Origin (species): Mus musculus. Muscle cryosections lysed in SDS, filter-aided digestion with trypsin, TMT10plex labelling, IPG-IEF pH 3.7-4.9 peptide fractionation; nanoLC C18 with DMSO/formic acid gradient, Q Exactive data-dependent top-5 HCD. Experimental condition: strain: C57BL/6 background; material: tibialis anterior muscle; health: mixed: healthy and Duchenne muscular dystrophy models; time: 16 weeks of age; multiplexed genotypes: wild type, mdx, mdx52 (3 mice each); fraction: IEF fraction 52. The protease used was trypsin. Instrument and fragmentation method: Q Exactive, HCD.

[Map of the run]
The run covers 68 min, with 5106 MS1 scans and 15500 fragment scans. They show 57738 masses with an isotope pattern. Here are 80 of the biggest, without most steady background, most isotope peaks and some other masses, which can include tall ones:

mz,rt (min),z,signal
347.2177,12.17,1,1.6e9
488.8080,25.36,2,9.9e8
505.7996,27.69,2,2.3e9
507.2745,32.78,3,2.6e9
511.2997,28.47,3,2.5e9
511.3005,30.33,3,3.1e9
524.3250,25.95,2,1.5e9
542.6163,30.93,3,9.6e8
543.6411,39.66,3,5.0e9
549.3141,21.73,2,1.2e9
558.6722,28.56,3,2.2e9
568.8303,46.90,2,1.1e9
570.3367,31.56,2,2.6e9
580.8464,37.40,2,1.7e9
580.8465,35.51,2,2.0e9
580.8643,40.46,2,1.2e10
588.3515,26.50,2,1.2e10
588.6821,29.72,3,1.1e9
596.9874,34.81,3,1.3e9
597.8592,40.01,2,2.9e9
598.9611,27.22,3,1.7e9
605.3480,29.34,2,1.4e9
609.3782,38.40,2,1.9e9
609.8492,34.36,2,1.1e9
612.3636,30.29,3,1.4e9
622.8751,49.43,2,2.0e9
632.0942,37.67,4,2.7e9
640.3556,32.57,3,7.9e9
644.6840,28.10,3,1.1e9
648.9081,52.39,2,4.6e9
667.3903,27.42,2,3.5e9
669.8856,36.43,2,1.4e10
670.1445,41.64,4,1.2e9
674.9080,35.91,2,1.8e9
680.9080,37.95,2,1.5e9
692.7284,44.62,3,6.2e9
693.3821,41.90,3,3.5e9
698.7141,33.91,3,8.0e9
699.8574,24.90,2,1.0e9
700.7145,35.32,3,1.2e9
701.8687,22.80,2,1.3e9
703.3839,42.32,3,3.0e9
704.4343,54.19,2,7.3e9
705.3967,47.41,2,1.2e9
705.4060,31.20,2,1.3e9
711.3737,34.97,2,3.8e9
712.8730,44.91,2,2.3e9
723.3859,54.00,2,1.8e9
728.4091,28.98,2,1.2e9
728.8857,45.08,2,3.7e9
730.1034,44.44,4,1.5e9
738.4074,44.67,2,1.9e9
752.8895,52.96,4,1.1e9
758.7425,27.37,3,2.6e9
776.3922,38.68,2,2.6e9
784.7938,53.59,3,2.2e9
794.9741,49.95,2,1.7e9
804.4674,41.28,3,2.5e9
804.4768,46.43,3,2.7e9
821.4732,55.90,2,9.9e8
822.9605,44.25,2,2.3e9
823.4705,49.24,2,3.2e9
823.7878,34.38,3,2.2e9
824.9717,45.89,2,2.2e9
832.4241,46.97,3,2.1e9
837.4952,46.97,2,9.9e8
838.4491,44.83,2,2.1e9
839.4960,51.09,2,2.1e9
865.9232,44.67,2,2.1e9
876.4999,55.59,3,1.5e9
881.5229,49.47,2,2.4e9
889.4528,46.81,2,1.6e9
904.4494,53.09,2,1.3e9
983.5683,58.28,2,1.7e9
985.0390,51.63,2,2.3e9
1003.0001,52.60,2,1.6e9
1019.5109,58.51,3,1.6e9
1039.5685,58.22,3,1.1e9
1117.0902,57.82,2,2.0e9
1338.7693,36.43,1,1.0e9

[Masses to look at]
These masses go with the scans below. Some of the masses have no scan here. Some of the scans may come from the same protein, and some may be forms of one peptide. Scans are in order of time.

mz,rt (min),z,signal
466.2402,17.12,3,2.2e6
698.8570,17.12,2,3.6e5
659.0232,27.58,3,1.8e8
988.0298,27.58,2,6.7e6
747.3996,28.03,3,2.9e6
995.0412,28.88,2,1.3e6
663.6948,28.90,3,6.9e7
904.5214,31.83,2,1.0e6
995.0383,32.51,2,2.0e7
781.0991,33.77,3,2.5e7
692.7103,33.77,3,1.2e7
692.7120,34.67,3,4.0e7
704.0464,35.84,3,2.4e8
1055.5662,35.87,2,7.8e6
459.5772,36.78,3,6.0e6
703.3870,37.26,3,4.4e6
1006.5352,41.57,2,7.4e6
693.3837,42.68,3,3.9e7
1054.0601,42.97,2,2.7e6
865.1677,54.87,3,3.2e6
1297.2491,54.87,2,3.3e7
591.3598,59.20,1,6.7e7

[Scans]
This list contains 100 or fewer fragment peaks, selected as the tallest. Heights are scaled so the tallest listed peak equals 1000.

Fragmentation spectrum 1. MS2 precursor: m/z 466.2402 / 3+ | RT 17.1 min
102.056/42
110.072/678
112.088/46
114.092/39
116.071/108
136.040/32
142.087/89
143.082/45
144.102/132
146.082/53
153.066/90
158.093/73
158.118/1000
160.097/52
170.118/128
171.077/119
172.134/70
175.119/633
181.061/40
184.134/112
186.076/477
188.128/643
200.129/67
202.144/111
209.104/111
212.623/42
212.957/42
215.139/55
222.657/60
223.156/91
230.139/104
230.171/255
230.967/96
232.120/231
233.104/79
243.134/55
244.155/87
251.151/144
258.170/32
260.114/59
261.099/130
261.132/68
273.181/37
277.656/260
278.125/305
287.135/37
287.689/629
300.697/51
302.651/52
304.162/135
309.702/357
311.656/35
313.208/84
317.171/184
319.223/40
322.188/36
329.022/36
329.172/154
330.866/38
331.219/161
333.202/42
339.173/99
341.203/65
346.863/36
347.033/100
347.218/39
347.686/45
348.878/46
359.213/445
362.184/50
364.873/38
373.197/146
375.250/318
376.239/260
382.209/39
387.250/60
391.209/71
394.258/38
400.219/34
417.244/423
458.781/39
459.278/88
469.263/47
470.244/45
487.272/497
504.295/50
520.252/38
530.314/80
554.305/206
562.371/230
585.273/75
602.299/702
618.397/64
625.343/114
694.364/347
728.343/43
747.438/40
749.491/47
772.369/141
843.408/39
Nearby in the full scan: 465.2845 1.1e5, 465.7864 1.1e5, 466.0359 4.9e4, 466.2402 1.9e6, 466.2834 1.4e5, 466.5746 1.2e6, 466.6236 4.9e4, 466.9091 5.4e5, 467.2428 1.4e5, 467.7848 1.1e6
Fragment ions: [(175.12, "y1"), (304.16, "y2"), (417.24, "y3"), (554.31, "y4"), (277.66, "y4²⁺"), (625.34, "y5"), (694.36, "y6"), (347.69, "y6²⁺"), (359.21, "b1"), (487.27, "b2"), (602.30, "b3"), (772.37, "b5"), (843.41, "b6"), (158.09, "y1-NH3"), (287.14, "y2-NH3"), (400.22, "y3-NH3"), (339.17, "y6-NH3²⁺"), (469.26, "b2-H2O"), (470.24, "b2-NH3"), (585.27, "b3-NH3"), (331.22, "a1"), (459.28, "a2"), (260.11, "S(-18.01)AH-H2O internal"), (278.13, "S(-18.01)AH internal"), (322.19, "AHL internal"), (391.21, "S(-18.01)AHL internal"), (102.06, "imm(E)"), (110.07, "imm(H)"), (112.09, "imm(R-NH3)"), (230.17, "intact tag")]
Match: (+229.16)-EQDTS(-18.01)AHLER
Probability correct: 90%
Protein: Myosin-4 (Myh4, Q5SX39) (or a close relative)

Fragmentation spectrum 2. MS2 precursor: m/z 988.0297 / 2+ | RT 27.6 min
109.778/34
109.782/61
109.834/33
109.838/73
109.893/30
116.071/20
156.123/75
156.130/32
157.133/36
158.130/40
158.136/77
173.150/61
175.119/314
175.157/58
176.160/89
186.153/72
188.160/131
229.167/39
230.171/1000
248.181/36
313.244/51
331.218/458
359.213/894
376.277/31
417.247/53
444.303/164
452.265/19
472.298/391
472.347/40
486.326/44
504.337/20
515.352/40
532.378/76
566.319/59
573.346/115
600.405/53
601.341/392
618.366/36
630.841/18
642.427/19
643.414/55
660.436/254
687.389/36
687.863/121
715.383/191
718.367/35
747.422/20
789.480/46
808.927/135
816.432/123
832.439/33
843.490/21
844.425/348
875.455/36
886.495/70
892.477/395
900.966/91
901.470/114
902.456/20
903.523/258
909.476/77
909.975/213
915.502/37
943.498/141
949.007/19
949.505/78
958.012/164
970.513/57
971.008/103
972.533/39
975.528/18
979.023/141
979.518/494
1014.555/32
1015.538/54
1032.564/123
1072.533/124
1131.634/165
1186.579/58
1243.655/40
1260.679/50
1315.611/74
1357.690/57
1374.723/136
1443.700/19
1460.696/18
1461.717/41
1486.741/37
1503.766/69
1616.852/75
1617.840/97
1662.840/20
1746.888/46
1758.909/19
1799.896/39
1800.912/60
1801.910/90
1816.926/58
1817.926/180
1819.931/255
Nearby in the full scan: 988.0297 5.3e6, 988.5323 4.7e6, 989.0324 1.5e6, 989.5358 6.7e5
Fragment ions: [(175.12, "y1"), (532.38, "y2"), (660.44, "y3"), (789.48, "y4"), (903.52, "y5"), (1032.56, "y6"), (1131.63, "y7"), (566.32, "y7²⁺"), (1260.68, "y8"), (630.84, "y8²⁺"), (1374.72, "y9"), (687.86, "y9²⁺"), (1503.77, "y10"), (1616.85, "y11"), (808.93, "y11²⁺"), (359.21, "b1"), (472.30, "b2"), (601.34, "b3"), (715.38, "b4"), (844.43, "b5"), (943.50, "b6"), (1072.53, "b7"), (1186.58, "b8"), (900.97, "b11²⁺"), (515.35, "y2-NH3"), (642.43, "y3-H2O"), (643.41, "y3-NH3"), (886.50, "y5-NH3"), (1014.56, "y6-H2O"), (1015.54, "y6-NH3"), (1243.66, "y8-NH3"), (1357.69, "y9-NH3"), (1486.74, "y10-NH3"), (331.22, "a1"), (444.30, "a2"), (573.35, "a3"), (687.39, "a4"), (816.43, "a5"), (915.50, "a6"), (979.02, "precursor-H2O²⁺"), (979.52, "precursor-NH3²⁺"), (486.33, "QK(+229.16) internal"), (230.17, "intact tag"), (901.47, "b11²⁺ 13C")]
Match: (+229.16)-ELENEVENEQK(+229.16)R
Probability correct: 99%
Protein: Myosin-4 (Myh4, Q5SX39)

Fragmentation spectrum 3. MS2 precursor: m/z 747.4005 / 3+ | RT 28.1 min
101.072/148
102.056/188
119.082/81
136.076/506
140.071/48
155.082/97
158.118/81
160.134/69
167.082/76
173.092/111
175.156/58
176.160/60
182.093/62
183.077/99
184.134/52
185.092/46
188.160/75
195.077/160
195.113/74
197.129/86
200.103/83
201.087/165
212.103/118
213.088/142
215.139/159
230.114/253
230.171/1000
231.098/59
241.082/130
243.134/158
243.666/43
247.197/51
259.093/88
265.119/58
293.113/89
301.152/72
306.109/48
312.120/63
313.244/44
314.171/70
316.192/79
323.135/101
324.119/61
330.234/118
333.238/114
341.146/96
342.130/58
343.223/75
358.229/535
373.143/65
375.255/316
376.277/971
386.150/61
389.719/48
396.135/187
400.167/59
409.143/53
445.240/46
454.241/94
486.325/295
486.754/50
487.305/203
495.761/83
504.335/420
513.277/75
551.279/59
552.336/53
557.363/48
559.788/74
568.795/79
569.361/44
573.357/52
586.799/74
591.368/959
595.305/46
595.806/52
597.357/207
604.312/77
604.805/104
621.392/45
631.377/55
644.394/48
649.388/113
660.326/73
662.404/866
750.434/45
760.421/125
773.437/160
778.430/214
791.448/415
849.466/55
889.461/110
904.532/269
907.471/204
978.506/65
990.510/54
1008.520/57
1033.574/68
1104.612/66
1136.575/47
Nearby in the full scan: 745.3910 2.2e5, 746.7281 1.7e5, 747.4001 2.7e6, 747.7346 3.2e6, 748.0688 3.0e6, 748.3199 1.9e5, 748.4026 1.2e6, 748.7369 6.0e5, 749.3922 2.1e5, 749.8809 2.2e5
Fragment ions: [(376.28, "y1"), (504.34, "y2"), (591.37, "y3"), (662.40, "y4"), (791.45, "y5"), (904.53, "y6"), (1033.57, "y7"), (1104.61, "y8"), (486.33, "b2"), (243.67, "b2²⁺"), (649.39, "b3"), (778.43, "b4"), (389.72, "b4²⁺"), (907.47, "b5"), (454.24, "b5²⁺"), (1008.52, "b6"), (1136.58, "b7"), (568.80, "b7²⁺"), (604.31, "b8²⁺"), (487.31, "y2-NH3"), (573.36, "y3-H2O"), (644.39, "y4-H2O"), (773.44, "y5-H2O"), (631.38, "b3-H2O"), (316.19, "b3-H2O²⁺"), (760.42, "b4-H2O"), (889.46, "b5-H2O"), (445.24, "b5-H2O²⁺"), (990.51, "b6-H2O"), (495.76, "b6-H2O²⁺"), (559.79, "b7-H2O²⁺"), (595.31, "b8-H2O²⁺"), (660.33, "b9-NH3²⁺"), (101.07, "a1"), (621.39, "a3"), (750.43, "a4"), (173.09, "AE-CO internal"), (183.08, "AE-H2O internal"), (200.10, "QA internal"), (201.09, "AE internal"), (212.10, "TQ-H2O internal"), (213.09, "ET-H2O internal"), (215.14, "EL-CO internal"), (230.11, "TQ internal"), (231.10, "ET internal"), (241.08, "EE-H2O internal"), (243.13, "EL internal"), (259.09, "EE internal"), (265.12, "YE-CO internal"), (293.11, "YE internal"), (301.15, "TQA internal"), (314.17, "AEL internal"), (102.06, "imm(E)"), (136.08, "imm(Y)"), (230.17, "intact tag"), (595.81, "b8-H2O²⁺ 13C")]
Match: QK(+229.16)YEETQAELEASQK(+229.16)
Probability correct: 98%
Protein: Myosin-4 (Myh4, Q5SX39)

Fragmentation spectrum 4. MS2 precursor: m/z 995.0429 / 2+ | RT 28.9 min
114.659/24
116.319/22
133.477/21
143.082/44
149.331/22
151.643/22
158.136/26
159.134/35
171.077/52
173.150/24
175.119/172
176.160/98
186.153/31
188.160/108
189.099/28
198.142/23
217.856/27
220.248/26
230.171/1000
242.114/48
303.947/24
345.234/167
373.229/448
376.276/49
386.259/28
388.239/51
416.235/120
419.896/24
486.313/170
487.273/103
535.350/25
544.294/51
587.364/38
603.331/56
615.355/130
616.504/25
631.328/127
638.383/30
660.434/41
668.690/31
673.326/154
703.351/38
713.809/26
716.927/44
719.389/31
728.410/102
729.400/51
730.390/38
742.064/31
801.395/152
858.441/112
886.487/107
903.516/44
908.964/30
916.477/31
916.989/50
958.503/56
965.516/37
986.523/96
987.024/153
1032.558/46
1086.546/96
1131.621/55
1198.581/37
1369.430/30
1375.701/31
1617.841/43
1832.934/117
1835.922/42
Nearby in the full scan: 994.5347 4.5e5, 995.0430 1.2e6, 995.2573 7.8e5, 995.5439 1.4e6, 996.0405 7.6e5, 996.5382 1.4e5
Relative to scan 2, the neutral mass is about 14.03 Da heavier. The peaks in common include scan 2's y1, y3, y5, y6 and y7. Shifted by that mass: that scan's b2 to 486.31, b3 to 615.36, b4 to 729.40, b5 to 858.44, b7 to 1086.55.
Fragment ions: [(175.12, "y1"), (660.43, "y3"), (903.52, "y5"), (1032.56, "y6"), (1131.62, "y7"), (373.23, "b1"), (486.31, "b2"), (615.36, "b3"), (729.40, "b4"), (858.44, "b5"), (1086.55, "b7"), (886.49, "y5-NH3"), (345.23, "a1"), (587.36, "a3"), (986.52, "precursor-NH3²⁺"), (230.17, "intact tag"), (987.02, "precursor-NH3²⁺ 13C")]
Match: (+229.16)-E(+14.02)LENEVENEQK(+229.16)R
Probability correct: 90%
Protein: Myosin-4 (Myh4, Q5SX39)

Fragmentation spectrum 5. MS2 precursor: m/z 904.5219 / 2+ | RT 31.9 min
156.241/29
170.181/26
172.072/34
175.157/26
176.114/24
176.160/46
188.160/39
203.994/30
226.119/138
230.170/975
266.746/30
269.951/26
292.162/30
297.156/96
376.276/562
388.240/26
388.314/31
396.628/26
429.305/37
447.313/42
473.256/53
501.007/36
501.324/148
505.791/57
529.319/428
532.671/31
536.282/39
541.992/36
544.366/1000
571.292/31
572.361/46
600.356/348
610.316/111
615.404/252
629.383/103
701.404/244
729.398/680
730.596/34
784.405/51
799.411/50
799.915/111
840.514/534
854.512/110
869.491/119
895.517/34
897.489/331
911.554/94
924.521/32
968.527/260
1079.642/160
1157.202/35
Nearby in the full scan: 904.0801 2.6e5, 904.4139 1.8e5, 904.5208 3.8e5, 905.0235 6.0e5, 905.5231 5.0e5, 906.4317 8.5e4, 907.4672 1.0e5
Fragment ions: [(376.28, "y1"), (447.31, "y2"), (544.37, "y3"), (615.40, "y4"), (840.51, "y6"), (911.55, "y7"), (1079.64, "y9"), (529.32, "b2"), (600.36, "b3"), (729.40, "b4"), (897.49, "b6"), (968.53, "b7"), (429.31, "y2-H2O"), (501.32, "a2"), (572.36, "a3"), (701.40, "a4"), (869.49, "a6"), (895.52, "precursor-H2O²⁺"), (226.12, "PQ internal"), (297.16, "APQ internal"), (536.28, "PAAPQA internal"), (230.17, "intact tag")]
Match: (+229.16)-AK(+100.02)AEPAAPQAPAK(+229.16)
Probability correct: 90%
Protein: Myosin light chain 6B (Myl6b, Q8CI43)

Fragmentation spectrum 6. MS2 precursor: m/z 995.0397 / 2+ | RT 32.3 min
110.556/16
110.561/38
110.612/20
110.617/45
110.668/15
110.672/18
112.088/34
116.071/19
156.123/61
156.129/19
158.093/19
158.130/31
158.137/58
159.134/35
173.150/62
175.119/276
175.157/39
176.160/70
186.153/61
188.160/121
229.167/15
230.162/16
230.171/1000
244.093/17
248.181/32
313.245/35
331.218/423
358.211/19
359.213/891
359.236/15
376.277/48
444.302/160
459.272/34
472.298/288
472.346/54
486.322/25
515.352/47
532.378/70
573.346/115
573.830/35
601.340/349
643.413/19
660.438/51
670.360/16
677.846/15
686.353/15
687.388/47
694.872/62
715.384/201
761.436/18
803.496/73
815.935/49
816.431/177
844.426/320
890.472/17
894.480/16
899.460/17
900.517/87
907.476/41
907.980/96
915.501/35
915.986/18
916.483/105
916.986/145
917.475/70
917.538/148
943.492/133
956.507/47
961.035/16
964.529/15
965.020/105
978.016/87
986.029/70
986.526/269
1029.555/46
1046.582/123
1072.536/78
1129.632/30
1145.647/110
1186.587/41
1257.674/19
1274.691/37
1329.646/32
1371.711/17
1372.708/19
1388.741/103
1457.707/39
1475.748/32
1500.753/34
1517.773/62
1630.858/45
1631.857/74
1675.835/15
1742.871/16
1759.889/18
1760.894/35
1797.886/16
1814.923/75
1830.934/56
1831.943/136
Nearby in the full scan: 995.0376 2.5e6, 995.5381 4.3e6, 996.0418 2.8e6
Compared with scan 2, this peptide measures about 14.02 Da heavier. Shared peaks include scan 2's b4, b5, b6, b7, b8, y1, y2 and y3. Moved by the same mass, divided by the ion's charge: that scan's b11²⁺ to 907.98, y4 to 803.50, y5 to 917.54, y6 to 1046.58, y7 to 1145.65.
Fragment ions: [(175.12, "y1"), (532.38, "y2"), (660.44, "y3"), (803.50, "y4"), (917.54, "y5"), (1046.58, "y6"), (1145.65, "y7"), (1274.69, "y8"), (1388.74, "y9"), (694.87, "y9²⁺"), (1517.77, "y10"), (1630.86, "y11"), (815.94, "y11²⁺"), (359.21, "b1"), (472.30, "b2"), (601.34, "b3"), (715.38, "b4"), (844.43, "b5"), (943.49, "b6"), (1072.54, "b7"), (1186.59, "b8"), (1329.65, "b9"), (1457.71, "b10"), (907.98, "b11²⁺"), (158.09, "y1-NH3"), (515.35, "y2-NH3"), (643.41, "y3-NH3"), (900.52, "y5-NH3"), (1029.56, "y6-NH3"), (1257.67, "y8-NH3"), (1371.71, "y9-NH3"), (686.35, "y9-NH3²⁺"), (1500.75, "y10-NH3"), (899.46, "b11-NH3²⁺"), (331.22, "a1"), (444.30, "a2"), (573.35, "a3"), (687.39, "a4"), (816.43, "a5"), (915.50, "a6"), (986.03, "precursor-H2O²⁺"), (986.53, "precursor-NH3²⁺"), (244.09, "EN internal"), (486.32, "QK(+229.16) internal"), (112.09, "imm(R-NH3)"), (230.17, "intact tag"), (1372.71, "y9-NH3 13C"), (1631.86, "y11 13C")]
Match: (+229.16)-ELENEVENE(+14.02)QK(+229.16)R
Probability correct: 90%
Protein: Myosin-4 (Myh4, Q5SX39)

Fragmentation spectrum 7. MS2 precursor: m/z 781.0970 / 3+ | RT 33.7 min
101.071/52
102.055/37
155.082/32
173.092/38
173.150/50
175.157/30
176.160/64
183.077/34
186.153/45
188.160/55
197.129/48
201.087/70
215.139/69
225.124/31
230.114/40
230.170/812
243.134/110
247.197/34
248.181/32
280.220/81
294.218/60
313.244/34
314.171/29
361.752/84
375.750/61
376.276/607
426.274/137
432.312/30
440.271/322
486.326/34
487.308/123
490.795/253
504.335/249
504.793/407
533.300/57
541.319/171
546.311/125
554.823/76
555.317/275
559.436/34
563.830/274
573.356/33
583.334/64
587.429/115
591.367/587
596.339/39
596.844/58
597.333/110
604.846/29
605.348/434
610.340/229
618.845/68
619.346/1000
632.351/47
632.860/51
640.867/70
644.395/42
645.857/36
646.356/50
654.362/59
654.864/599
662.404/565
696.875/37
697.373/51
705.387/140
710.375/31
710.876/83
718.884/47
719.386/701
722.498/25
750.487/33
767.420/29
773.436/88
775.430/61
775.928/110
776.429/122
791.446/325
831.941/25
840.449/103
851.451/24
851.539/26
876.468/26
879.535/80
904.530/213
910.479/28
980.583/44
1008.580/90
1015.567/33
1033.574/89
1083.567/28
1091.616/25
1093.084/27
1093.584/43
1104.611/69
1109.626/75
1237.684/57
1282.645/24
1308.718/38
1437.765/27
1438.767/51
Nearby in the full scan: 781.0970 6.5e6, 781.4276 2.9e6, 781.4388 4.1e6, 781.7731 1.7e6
Against scan 3, the neutral mass is about 101.09 Da heavier. Recurring here: scan 3's y1, y2, y3, y4, y5, y6, y7 and y8. Moved by the same mass, divided by the ion's charge: scan 3's b2 to 587.43 (b1 here), b2²⁺ to 294.22 (b1²⁺ here), b3 to 750.49 (b2 here), b4 to 879.54 (b3 here), b4²⁺ to 440.27 (b3²⁺ here).
Fragment ions: [(376.28, "y1"), (504.34, "y2"), (591.37, "y3"), (662.40, "y4"), (791.45, "y5"), (904.53, "y6"), (1033.57, "y7"), (1104.61, "y8"), (587.43, "b1"), (294.22, "b1²⁺"), (750.49, "b2"), (375.75, "b2²⁺"), (879.54, "b3"), (440.27, "b3²⁺"), (1008.58, "b4"), (504.79, "b4²⁺"), (1109.63, "b5"), (555.32, "b5²⁺"), (1237.68, "b6"), (619.35, "b6²⁺"), (1308.72, "b7"), (654.86, "b7²⁺"), (1437.77, "b8"), (719.39, "b8²⁺"), (775.93, "b9²⁺"), (840.45, "b10²⁺"), (486.33, "y2-H2O"), (487.31, "y2-NH3"), (573.36, "y3-H2O"), (644.40, "y4-H2O"), (773.44, "y5-H2O"), (1015.57, "y7-H2O"), (1091.62, "b5-H2O"), (546.31, "b5-H2O²⁺"), (610.34, "b6-H2O²⁺"), (645.86, "b7-H2O²⁺"), (646.36, "b7-NH3²⁺"), (710.38, "b8-H2O²⁺"), (710.88, "b8-NH3²⁺"), (767.42, "b9-NH3²⁺"), (831.94, "b10-NH3²⁺"), (910.48, "b12-H2O²⁺"), (559.44, "a1"), (722.50, "a2"), (851.54, "a3"), (980.58, "a4"), (775.43, "precursor-NH3³⁺"), (173.09, "AE-CO internal"), (183.08, "AE-H2O internal"), (201.09, "AE internal"), (215.14, "EL-CO internal"), (225.12, "EL-H2O internal"), (230.11, "TQ internal"), (243.13, "EL internal"), (314.17, "AEL internal"), (101.07, "imm(Q)"), (102.06, "imm(E)"), (230.17, "intact tag"), (776.43, "b9²⁺ 13C")]
Match: (+229.16)-K(+229.16)YEETQAELEASQK(+229.16)
Probability correct: 90%
Protein: Myosin-4 (Myh4, Q5SX39)

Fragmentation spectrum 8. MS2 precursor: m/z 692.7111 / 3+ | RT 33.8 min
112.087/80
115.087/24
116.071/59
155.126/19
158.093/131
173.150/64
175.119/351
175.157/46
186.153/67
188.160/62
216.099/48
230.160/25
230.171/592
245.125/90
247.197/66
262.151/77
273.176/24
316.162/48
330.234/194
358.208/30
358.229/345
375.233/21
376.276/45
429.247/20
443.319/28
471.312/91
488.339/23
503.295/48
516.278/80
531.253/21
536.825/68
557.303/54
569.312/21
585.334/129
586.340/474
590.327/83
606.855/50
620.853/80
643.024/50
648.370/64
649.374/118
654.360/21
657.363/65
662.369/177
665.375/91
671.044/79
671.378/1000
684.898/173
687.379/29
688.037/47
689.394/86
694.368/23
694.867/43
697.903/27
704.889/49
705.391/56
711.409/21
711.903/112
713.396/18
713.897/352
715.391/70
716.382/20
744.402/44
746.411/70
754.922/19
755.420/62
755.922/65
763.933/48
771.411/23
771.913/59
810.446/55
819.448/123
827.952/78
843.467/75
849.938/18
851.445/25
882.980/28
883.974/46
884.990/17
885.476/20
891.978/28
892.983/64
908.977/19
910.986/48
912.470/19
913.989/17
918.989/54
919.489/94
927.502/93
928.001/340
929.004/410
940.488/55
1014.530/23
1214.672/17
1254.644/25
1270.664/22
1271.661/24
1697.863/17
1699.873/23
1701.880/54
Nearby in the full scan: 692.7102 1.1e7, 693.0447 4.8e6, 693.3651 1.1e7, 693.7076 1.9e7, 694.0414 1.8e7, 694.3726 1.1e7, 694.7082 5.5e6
Fragment ions: [(175.12, "y1"), (262.15, "y2"), (375.23, "y3"), (503.30, "y4"), (590.33, "y5"), (689.39, "y6"), (358.23, "b1"), (471.31, "b2"), (586.34, "b3"), (715.39, "b4"), (536.83, "b5²⁺"), (585.33, "b6²⁺"), (620.85, "b7²⁺"), (694.37, "b8²⁺"), (1701.88, "b11"), (851.45, "b11²⁺"), (158.09, "y1-NH3"), (245.13, "y2-NH3"), (358.21, "y3-NH3"), (671.38, "y6-H2O"), (843.47, "y8-CH4SO"), (940.49, "y9-CH4SO"), (569.31, "b3-NH3"), (330.23, "a1"), (443.32, "a2"), (112.09, "imm(R-NH3)"), (230.17, "intact tag")]
Match: (+229.16)-QLDEK(+229.16)D(-18.01)AM(+15.99)VSQLSR
Probability correct: 90%
Protein: Myosin-4 (Myh4, Q5SX39)

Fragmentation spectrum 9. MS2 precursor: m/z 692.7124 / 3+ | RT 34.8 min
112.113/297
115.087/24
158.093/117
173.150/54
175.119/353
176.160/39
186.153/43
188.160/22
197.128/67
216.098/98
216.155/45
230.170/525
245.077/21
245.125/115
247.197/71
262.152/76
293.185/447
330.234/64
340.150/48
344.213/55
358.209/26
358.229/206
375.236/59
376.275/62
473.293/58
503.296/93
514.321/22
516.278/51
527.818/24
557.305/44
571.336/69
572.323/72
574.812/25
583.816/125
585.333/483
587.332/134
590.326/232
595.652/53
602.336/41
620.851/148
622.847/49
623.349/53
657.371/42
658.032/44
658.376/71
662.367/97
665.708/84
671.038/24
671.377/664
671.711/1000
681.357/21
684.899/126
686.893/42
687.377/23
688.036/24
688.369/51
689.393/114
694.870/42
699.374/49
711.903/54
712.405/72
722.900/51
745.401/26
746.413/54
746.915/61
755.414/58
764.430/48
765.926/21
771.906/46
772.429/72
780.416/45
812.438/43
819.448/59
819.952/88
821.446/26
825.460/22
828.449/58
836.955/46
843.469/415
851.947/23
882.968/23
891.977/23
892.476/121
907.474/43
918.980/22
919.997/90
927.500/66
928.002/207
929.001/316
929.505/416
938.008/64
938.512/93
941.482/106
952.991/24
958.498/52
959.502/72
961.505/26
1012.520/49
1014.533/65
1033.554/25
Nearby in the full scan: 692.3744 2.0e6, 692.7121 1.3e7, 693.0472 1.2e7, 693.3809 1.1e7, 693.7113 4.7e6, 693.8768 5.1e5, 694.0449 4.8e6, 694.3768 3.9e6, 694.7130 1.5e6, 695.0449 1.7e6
The same precursor as scan 8. A modification may sit on another residue here, which would move the fragments between the two sites. Shared peaks include that scan's b6²⁺, b7²⁺, y1, y2, y3, y4, y5 and y6.
Fragment ions: [(175.12, "y1"), (262.15, "y2"), (375.24, "y3"), (503.30, "y4"), (590.33, "y5"), (689.39, "y6"), (907.47, "y8"), (358.23, "b1"), (527.82, "b5²⁺"), (585.33, "b6²⁺"), (620.85, "b7²⁺"), (158.09, "y1-NH3"), (245.13, "y2-NH3"), (358.21, "y3-NH3"), (772.43, "y7-CH4SO"), (843.47, "y8-CH4SO"), (958.50, "y9-CH4SO"), (330.23, "a1"), (671.38, "precursor-CH4SO³⁺"), (340.15, "LD(-18.01)E internal"), (602.34, "EK(+229.16)D internal"), (230.17, "intact tag"), (671.71, "precursor-CH4SO³⁺ 13C")]
Match: (+229.16)-QLD(-18.01)EK(+229.16)DAM(+15.99)VSQLSR
Probability correct: 65%
Runners-up: (+229.16)-QLDEK(+229.16)D(-18.01)AM(+15.99)VSQLSR (prob. 15%); (+229.16)-QLDE(-18.01)K(+229.16)DAM(+15.99)VSQLSR (prob. 10%)
Protein: Myosin-4 (Myh4, Q5SX39)

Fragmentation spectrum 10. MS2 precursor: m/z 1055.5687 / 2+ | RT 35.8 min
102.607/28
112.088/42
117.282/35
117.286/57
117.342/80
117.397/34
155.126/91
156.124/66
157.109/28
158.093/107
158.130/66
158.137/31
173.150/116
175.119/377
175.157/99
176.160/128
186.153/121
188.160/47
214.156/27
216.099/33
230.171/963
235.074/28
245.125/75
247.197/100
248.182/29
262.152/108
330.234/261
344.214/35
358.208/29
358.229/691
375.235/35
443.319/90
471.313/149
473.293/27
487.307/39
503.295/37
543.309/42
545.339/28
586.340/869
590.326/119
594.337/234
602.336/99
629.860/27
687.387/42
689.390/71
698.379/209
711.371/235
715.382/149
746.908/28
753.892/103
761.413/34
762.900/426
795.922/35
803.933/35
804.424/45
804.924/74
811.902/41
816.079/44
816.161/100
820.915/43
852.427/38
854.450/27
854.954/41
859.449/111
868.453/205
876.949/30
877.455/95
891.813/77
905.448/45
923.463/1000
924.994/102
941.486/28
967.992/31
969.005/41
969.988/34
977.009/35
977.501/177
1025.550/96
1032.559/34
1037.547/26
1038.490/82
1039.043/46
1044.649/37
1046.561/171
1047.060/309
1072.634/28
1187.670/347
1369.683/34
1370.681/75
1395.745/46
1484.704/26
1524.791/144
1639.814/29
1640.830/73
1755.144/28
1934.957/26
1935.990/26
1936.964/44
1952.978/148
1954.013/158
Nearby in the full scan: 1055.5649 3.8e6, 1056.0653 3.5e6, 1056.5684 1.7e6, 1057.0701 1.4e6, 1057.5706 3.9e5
Compared with scan 8, the neutral mass is about 34.01 Da heavier. The peaks in common include scan 8's b3, b4, y1, y2, y3, y4, y5 and y6. Shifted by that mass, divided by the ion's charge: that scan's b8²⁺ to 711.37, b11²⁺ to 868.45.
Fragment ions: [(175.12, "y1"), (262.15, "y2"), (375.24, "y3"), (503.30, "y4"), (590.33, "y5"), (689.39, "y6"), (852.43, "y7"), (923.46, "y8"), (1038.49, "y9"), (1395.75, "y10"), (698.38, "y10²⁺"), (1524.79, "y11"), (762.90, "y11²⁺"), (1639.81, "y12"), (876.95, "y13²⁺"), (358.23, "b1"), (471.31, "b2"), (586.34, "b3"), (715.38, "b4"), (1072.63, "b5"), (1187.67, "b6"), (629.86, "b7²⁺"), (711.37, "b8²⁺"), (804.42, "b10²⁺"), (868.45, "b11²⁺"), (924.99, "b12²⁺"), (157.11, "y1-H2O"), (158.09, "y1-NH3"), (245.13, "y2-NH3"), (358.21, "y3-NH3"), (905.45, "y8-H2O"), (753.89, "y11-H2O²⁺"), (811.90, "y12-NH3²⁺"), (859.45, "b11-H2O²⁺"), (330.23, "a1"), (443.32, "a2"), (687.39, "a4"), (1044.65, "a5"), (1046.56, "precursor-H2O²⁺"), (1047.06, "precursor-NH3²⁺"), (216.10, "SQ internal"), (235.07, "AM(+31.99) internal"), (473.29, "K(+229.16)D internal"), (487.31, "EK(+229.16) internal"), (602.34, "DEK(+229.16) internal"), (112.09, "imm(R-NH3)"), (230.17, "intact tag"), (804.92, "b10²⁺ 13C")]
Match: (+229.16)-QLDEK(+229.16)DAM(+31.99)VSQLSR
Probability correct: 90%
Protein: Myosin-4 (Myh4, Q5SX39)

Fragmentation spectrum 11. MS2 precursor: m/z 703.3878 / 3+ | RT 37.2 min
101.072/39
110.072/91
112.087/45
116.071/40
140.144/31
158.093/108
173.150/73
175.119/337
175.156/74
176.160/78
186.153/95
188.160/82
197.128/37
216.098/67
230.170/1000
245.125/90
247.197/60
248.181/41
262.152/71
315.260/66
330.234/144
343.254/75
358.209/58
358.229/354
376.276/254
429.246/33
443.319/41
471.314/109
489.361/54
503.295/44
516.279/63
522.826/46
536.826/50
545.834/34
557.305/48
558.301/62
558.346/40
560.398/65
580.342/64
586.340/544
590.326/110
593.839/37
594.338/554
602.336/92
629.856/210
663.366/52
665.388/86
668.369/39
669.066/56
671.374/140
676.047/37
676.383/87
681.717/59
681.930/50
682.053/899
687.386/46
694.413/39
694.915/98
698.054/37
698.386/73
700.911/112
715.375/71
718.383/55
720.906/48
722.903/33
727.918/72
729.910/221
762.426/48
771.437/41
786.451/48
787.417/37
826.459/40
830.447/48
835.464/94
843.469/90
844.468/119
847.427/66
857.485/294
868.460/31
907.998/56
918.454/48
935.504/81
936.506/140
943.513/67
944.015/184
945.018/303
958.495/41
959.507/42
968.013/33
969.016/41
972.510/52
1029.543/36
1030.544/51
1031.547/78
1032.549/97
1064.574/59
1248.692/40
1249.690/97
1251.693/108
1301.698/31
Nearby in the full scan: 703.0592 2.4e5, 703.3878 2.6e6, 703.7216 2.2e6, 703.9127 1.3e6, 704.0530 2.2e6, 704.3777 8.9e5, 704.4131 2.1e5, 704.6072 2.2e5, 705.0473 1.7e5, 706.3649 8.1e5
Fragment ions: nothing assigned
Match: not identified

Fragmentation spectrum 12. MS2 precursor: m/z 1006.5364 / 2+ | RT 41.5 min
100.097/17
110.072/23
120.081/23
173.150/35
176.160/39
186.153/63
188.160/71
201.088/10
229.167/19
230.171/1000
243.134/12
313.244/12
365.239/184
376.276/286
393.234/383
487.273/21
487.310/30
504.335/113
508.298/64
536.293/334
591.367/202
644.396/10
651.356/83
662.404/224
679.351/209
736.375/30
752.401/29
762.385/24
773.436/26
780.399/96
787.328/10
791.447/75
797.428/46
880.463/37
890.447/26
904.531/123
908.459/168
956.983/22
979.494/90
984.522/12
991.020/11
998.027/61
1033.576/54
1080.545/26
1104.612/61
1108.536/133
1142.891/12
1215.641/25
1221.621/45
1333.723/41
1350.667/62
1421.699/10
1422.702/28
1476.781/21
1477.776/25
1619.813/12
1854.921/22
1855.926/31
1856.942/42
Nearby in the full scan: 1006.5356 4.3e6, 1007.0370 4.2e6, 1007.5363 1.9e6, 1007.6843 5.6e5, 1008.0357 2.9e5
Relative to scan 3, the neutral mass is about 228.12 Da lighter. Recurring here: that scan's y1, y2, y3, y4, y5, y6, y7 and y8. Moved by the same mass: scan 3's b5 to 679.35 (b3 here), b6 to 780.40 (b4 here), b7 to 908.46 (b5 here).
Fragment ions: [(376.28, "y1"), (504.34, "y2"), (591.37, "y3"), (662.40, "y4"), (791.45, "y5"), (904.53, "y6"), (1033.58, "y7"), (1104.61, "y8"), (1333.72, "y10"), (1476.78, "y11"), (393.23, "b1"), (536.29, "b2"), (679.35, "b3"), (780.40, "b4"), (908.46, "b5"), (979.49, "b6"), (1108.54, "b7"), (1221.62, "b8"), (1350.67, "b9"), (1421.70, "b10"), (487.31, "y2-NH3"), (644.40, "y4-H2O"), (773.44, "y5-H2O"), (1215.64, "y9-NH3"), (762.39, "b4-H2O"), (890.45, "b5-H2O"), (365.24, "a1"), (508.30, "a2"), (651.36, "a3"), (752.40, "a4"), (880.46, "a5"), (1080.55, "a7"), (998.03, "precursor-NH3²⁺"), (201.09, "AE internal"), (243.13, "EL internal"), (230.17, "intact tag"), (1477.78, "y11 13C")]
Match: (+229.16)-YE(+14.02)E(+14.02)TQAELEASQK(+229.16)
Probability correct: 90%
Protein: Myosin-4 (Myh4, Q5SX39)

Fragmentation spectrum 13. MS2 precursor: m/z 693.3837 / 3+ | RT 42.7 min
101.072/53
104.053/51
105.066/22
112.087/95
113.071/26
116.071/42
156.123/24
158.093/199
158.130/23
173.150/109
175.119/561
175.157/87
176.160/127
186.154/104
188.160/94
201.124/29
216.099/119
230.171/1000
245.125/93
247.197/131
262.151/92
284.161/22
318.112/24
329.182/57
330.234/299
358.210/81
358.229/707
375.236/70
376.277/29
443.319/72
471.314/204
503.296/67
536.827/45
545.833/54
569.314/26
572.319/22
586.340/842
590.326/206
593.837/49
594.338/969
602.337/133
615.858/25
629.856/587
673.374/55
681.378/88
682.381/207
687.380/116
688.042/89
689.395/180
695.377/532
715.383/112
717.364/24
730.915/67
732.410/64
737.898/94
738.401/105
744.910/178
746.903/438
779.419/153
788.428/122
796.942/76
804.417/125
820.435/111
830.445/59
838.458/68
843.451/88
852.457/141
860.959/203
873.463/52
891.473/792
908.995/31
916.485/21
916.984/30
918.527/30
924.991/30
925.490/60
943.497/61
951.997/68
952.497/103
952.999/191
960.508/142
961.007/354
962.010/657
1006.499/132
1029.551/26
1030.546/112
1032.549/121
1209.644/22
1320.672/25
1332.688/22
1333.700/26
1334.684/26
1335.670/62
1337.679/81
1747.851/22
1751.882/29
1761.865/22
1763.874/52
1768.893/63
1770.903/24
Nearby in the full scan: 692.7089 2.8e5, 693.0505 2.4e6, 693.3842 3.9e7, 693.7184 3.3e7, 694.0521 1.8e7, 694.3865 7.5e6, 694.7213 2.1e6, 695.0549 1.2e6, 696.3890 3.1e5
Against scan 10, this peptide measures about 31.99 Da lighter. The peaks in common include that scan's b4, b7²⁺, y1, y2, y3, y4, y5 and y6. Shifted by that mass, divided by the ion's charge: scan 10's b8²⁺ to 695.38, b10²⁺ to 788.43, b11²⁺ to 852.46, b12²⁺ to 909.00, y7 to 820.44.
Fragment ions: [(175.12, "y1"), (262.15, "y2"), (375.24, "y3"), (503.30, "y4"), (590.33, "y5"), (689.40, "y6"), (820.44, "y7"), (891.47, "y8"), (1006.50, "y9"), (682.38, "y10²⁺"), (746.90, "y11²⁺"), (804.42, "y12²⁺"), (860.96, "y13²⁺"), (358.23, "b1"), (471.31, "b2"), (586.34, "b3"), (715.38, "b4"), (536.83, "b5²⁺"), (594.34, "b6²⁺"), (629.86, "b7²⁺"), (695.38, "b8²⁺"), (744.91, "b9²⁺"), (788.43, "b10²⁺"), (852.46, "b11²⁺"), (909.00, "b12²⁺"), (158.09, "y1-NH3"), (245.13, "y2-NH3"), (358.21, "y3-NH3"), (572.32, "y5-H2O"), (873.46, "y8-H2O"), (673.37, "y10-H2O²⁺"), (737.90, "y11-H2O²⁺"), (569.31, "b3-NH3"), (779.42, "b10-H2O²⁺"), (843.45, "b11-H2O²⁺"), (330.23, "a1"), (443.32, "a2"), (687.38, "precursor-H2O³⁺"), (201.12, "LS internal"), (216.10, "SQ internal"), (318.11, "DAM internal"), (329.18, "SQL internal"), (602.34, "DEK(+229.16) internal"), (717.36, "DEK(+229.16)D internal"), (101.07, "imm(Q)"), (104.05, "imm(M)"), (112.09, "imm(R-NH3)"), (230.17, "intact tag"), (738.40, "y11-H2O²⁺ 13C")]
Match: (+229.16)-QLDEK(+229.16)DAMVSQLSR
Probability correct: 99%
Protein: Myosin-4 (Myh4, Q5SX39)

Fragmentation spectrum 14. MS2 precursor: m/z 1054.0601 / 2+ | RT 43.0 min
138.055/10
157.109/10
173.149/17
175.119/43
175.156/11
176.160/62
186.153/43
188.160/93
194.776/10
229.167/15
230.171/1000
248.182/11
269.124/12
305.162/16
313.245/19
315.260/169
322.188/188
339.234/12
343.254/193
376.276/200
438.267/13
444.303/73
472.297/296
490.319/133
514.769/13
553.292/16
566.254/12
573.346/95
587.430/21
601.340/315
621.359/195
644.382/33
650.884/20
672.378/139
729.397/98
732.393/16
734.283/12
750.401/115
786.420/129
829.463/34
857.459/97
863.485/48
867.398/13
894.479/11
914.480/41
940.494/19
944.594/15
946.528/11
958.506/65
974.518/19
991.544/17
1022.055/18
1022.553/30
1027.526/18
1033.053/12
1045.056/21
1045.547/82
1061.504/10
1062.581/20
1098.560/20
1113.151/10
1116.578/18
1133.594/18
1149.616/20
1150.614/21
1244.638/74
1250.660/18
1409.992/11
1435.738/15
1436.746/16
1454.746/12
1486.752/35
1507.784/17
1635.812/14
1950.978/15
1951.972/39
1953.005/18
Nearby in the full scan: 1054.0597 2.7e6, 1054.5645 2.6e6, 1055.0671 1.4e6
Fragment ions: [(376.28, "y1"), (490.32, "y2"), (621.36, "y3"), (750.40, "y4"), (863.49, "y5"), (991.54, "y6"), (1062.58, "y7"), (1149.62, "y8"), (1250.66, "y9"), (1435.74, "y12"), (1635.81, "y14"), (343.25, "b1"), (472.30, "b2"), (601.34, "b3"), (672.38, "b4"), (729.40, "b5"), (786.42, "b6"), (857.46, "b7"), (958.51, "b8"), (1116.58, "b10"), (1244.64, "b11"), (1486.75, "b13"), (732.39, "y4-H2O"), (974.52, "y6-NH3"), (940.49, "b8-H2O"), (1027.53, "b9-H2O"), (1098.56, "b10-H2O"), (315.26, "a1"), (444.30, "a2"), (573.35, "a3"), (644.38, "a4"), (829.46, "a7"), (1045.06, "precursor-H2O²⁺"), (230.17, "intact tag"), (1150.61, "y8 13C"), (1436.75, "y12 13C")]
Match: (+229.16)-LEEAGGATSAQIEMNK(+229.16)
Probability correct: 99%
Protein: Myosin-4 (Myh4, Q5SX39) (or a close relative)

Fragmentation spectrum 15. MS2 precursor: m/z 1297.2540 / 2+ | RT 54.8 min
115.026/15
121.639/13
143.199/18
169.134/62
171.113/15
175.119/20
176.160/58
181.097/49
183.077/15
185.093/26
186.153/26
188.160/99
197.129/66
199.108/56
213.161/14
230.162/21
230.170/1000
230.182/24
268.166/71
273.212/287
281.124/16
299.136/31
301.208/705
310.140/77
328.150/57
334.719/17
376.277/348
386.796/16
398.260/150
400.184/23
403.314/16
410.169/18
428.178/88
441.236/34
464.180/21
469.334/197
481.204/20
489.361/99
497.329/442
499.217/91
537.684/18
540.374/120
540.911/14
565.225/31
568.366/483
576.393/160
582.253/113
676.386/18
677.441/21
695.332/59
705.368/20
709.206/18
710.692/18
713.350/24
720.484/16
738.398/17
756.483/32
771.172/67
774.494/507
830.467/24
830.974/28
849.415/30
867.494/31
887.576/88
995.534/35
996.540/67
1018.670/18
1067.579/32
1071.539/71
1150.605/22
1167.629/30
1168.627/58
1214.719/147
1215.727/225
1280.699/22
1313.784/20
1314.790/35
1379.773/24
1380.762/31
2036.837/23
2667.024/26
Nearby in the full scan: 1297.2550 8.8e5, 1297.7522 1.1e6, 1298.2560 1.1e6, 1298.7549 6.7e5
Fragment ions: [(376.28, "y1"), (489.36, "y2"), (576.39, "y3"), (677.44, "y4"), (774.49, "y5"), (887.58, "y6"), (1214.72, "y9"), (1313.78, "y10"), (301.21, "b1"), (398.26, "b2"), (497.33, "b3"), (568.37, "b4"), (995.53, "b8"), (1167.63, "b10"), (1280.70, "b11"), (1379.77, "b12"), (756.48, "y5-H2O"), (1150.61, "b10-NH3"), (273.21, "a1"), (469.33, "a3"), (540.37, "a4"), (169.13, "PV-CO internal"), (171.11, "VA internal"), (181.10, "PT-H2O internal"), (185.09, "PS internal"), (197.13, "PV internal"), (199.11, "PT internal"), (213.16, "IV internal"), (268.17, "PVA internal"), (281.12, "PSN-H2O internal"), (299.14, "PSN internal"), (310.14, "PTE-H2O internal"), (328.15, "PTE internal"), (428.18, "PSNE internal"), (441.24, "PTEI internal"), (499.22, "PSNEA internal"), (230.17, "intact tag")]
Match: (+229.16)-APVAPSNEATIVPTEIPTSLK(+229.16)
Probability correct: 99%
Protein: Nascent polypeptide-associated complex subunit alpha, muscle-specific form (Naca, P70670)

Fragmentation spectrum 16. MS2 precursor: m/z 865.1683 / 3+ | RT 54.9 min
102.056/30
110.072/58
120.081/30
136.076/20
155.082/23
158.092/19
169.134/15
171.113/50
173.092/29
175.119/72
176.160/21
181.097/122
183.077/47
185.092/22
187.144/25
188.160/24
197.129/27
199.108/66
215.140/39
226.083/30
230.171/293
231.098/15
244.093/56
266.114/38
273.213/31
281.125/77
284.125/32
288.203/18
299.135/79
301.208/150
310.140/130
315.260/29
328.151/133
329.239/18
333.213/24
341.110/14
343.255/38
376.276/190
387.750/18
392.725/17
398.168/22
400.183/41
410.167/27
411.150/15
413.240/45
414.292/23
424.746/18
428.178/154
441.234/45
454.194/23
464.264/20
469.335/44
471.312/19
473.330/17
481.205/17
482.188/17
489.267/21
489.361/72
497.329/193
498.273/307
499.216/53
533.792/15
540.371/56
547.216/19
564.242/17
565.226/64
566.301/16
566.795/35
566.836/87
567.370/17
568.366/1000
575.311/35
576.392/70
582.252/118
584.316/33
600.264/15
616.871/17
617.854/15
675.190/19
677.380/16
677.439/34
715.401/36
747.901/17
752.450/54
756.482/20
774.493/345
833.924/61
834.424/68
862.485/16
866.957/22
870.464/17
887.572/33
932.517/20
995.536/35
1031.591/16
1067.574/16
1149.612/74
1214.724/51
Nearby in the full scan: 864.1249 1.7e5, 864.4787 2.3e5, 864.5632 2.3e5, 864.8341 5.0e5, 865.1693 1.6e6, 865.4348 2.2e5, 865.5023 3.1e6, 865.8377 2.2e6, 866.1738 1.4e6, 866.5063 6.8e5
The same neutral mass as scan 15, in a different charge state and at about the same time. Shared peaks include that scan's b8, y1, y2, y3, y4, y5, y6 and y9.
Fragment ions: [(376.28, "y1"), (489.36, "y2"), (576.39, "y3"), (677.44, "y4"), (774.49, "y5"), (387.75, "y5²⁺"), (887.57, "y6"), (1214.72, "y9"), (301.21, "b1"), (497.33, "b3"), (568.37, "b4"), (752.45, "b6"), (995.54, "b8"), (756.48, "y5-H2O"), (1149.61, "b10-H2O"), (273.21, "a1"), (469.34, "a3"), (540.37, "a4"), (155.08, "AT-H2O internal"), (169.13, "PV-CO internal"), (171.11, "VA internal"), (173.09, "AT internal"), (181.10, "PT-H2O internal"), (185.09, "PS internal"), (187.14, "TI-CO internal"), (197.13, "PV internal"), (199.11, "PT internal"), (215.14, "TI internal"), (226.08, "NE-H2O internal"), (231.10, "TE internal"), (244.09, "NE internal"), (281.13, "PSN-H2O internal"), (299.14, "PSN internal"), (310.14, "PTE-H2O internal"), (328.15, "PTE internal"), (428.18, "PSNE internal"), (441.23, "PTEI internal"), (499.22, "PSNEA internal"), (600.26, "PSNEAT internal"), (102.06, "imm(E)"), (230.17, "intact tag")]
Match: (+229.16)-APVAPSNEATIVPTEIPTSLK(+229.16)
Probability correct: 99%
Protein: Nascent polypeptide-associated complex subunit alpha, muscle-specific form (Naca, P70670)

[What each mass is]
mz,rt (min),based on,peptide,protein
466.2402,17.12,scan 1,(+229.16)-EQDTS(-18.01)AHLER,Myh4 (or a close relative)
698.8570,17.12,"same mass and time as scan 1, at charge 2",(+229.16)-EQDTS(-18.01)AHLER,Myh4 (or a close relative)
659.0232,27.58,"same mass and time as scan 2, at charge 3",(+229.16)-ELENEVENEQK(+229.16)R,Myh4
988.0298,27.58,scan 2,(+229.16)-ELENEVENEQK(+229.16)R,Myh4
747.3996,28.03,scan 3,QK(+229.16)YEETQAELEASQK(+229.16),Myh4
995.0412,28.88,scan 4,(+229.16)-E(+14.02)LENEVENEQK(+229.16)R,Myh4
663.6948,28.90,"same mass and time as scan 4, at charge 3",(+229.16)-E(+14.02)LENEVENEQK(+229.16)R,Myh4
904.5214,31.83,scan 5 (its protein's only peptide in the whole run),(+229.16)-AK(+100.02)AEPAAPQAPAK(+229.16),Myl6b (rests on one peptide)
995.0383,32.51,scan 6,(+229.16)-ELENEVENE(+14.02)QK(+229.16)R,Myh4
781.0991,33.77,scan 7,(+229.16)-K(+229.16)YEETQAELEASQK(+229.16),Myh4
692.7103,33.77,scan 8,(+229.16)-QLDEK(+229.16)D(-18.01)AM(+15.99)VSQLSR,Myh4
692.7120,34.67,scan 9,(+229.16)-QLD(-18.01)EK(+229.16)DAM(+15.99)VSQLSR (site uncertain),Myh4
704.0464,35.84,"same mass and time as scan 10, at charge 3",(+229.16)-QLDEK(+229.16)DAM(+31.99)VSQLSR,Myh4
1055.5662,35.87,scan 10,(+229.16)-QLDEK(+229.16)DAM(+31.99)VSQLSR,Myh4
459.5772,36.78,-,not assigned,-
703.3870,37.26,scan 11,not assigned,-
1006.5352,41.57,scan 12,(+229.16)-YE(+14.02)E(+14.02)TQAELEASQK(+229.16),Myh4
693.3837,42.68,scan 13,(+229.16)-QLDEK(+229.16)DAMVSQLSR,Myh4
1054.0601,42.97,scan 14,(+229.16)-LEEAGGATSAQIEMNK(+229.16),Myh4 (or a close relative)
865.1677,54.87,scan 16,(+229.16)-APVAPSNEATIVPTEIPTSLK(+229.16),Naca
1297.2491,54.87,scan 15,(+229.16)-APVAPSNEATIVPTEIPTSLK(+229.16),Naca
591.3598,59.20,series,"probably a PEG-type polymer or detergent, one of a series 44.026 Da apart in neutral mass",-

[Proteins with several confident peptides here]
- Scans 1, 2, 3, 4, 6, 7, 8, 9, 10, 12, 13 and 14: 7 peptides of Myosin-4 (Myh4, Q5SX39). These scans cover residues 1154-1169, 1294-1307, 1462-1476, 1776-1785 and 1825-1836 of its 1939 residues. 2 of the peptides could also come from a close relative.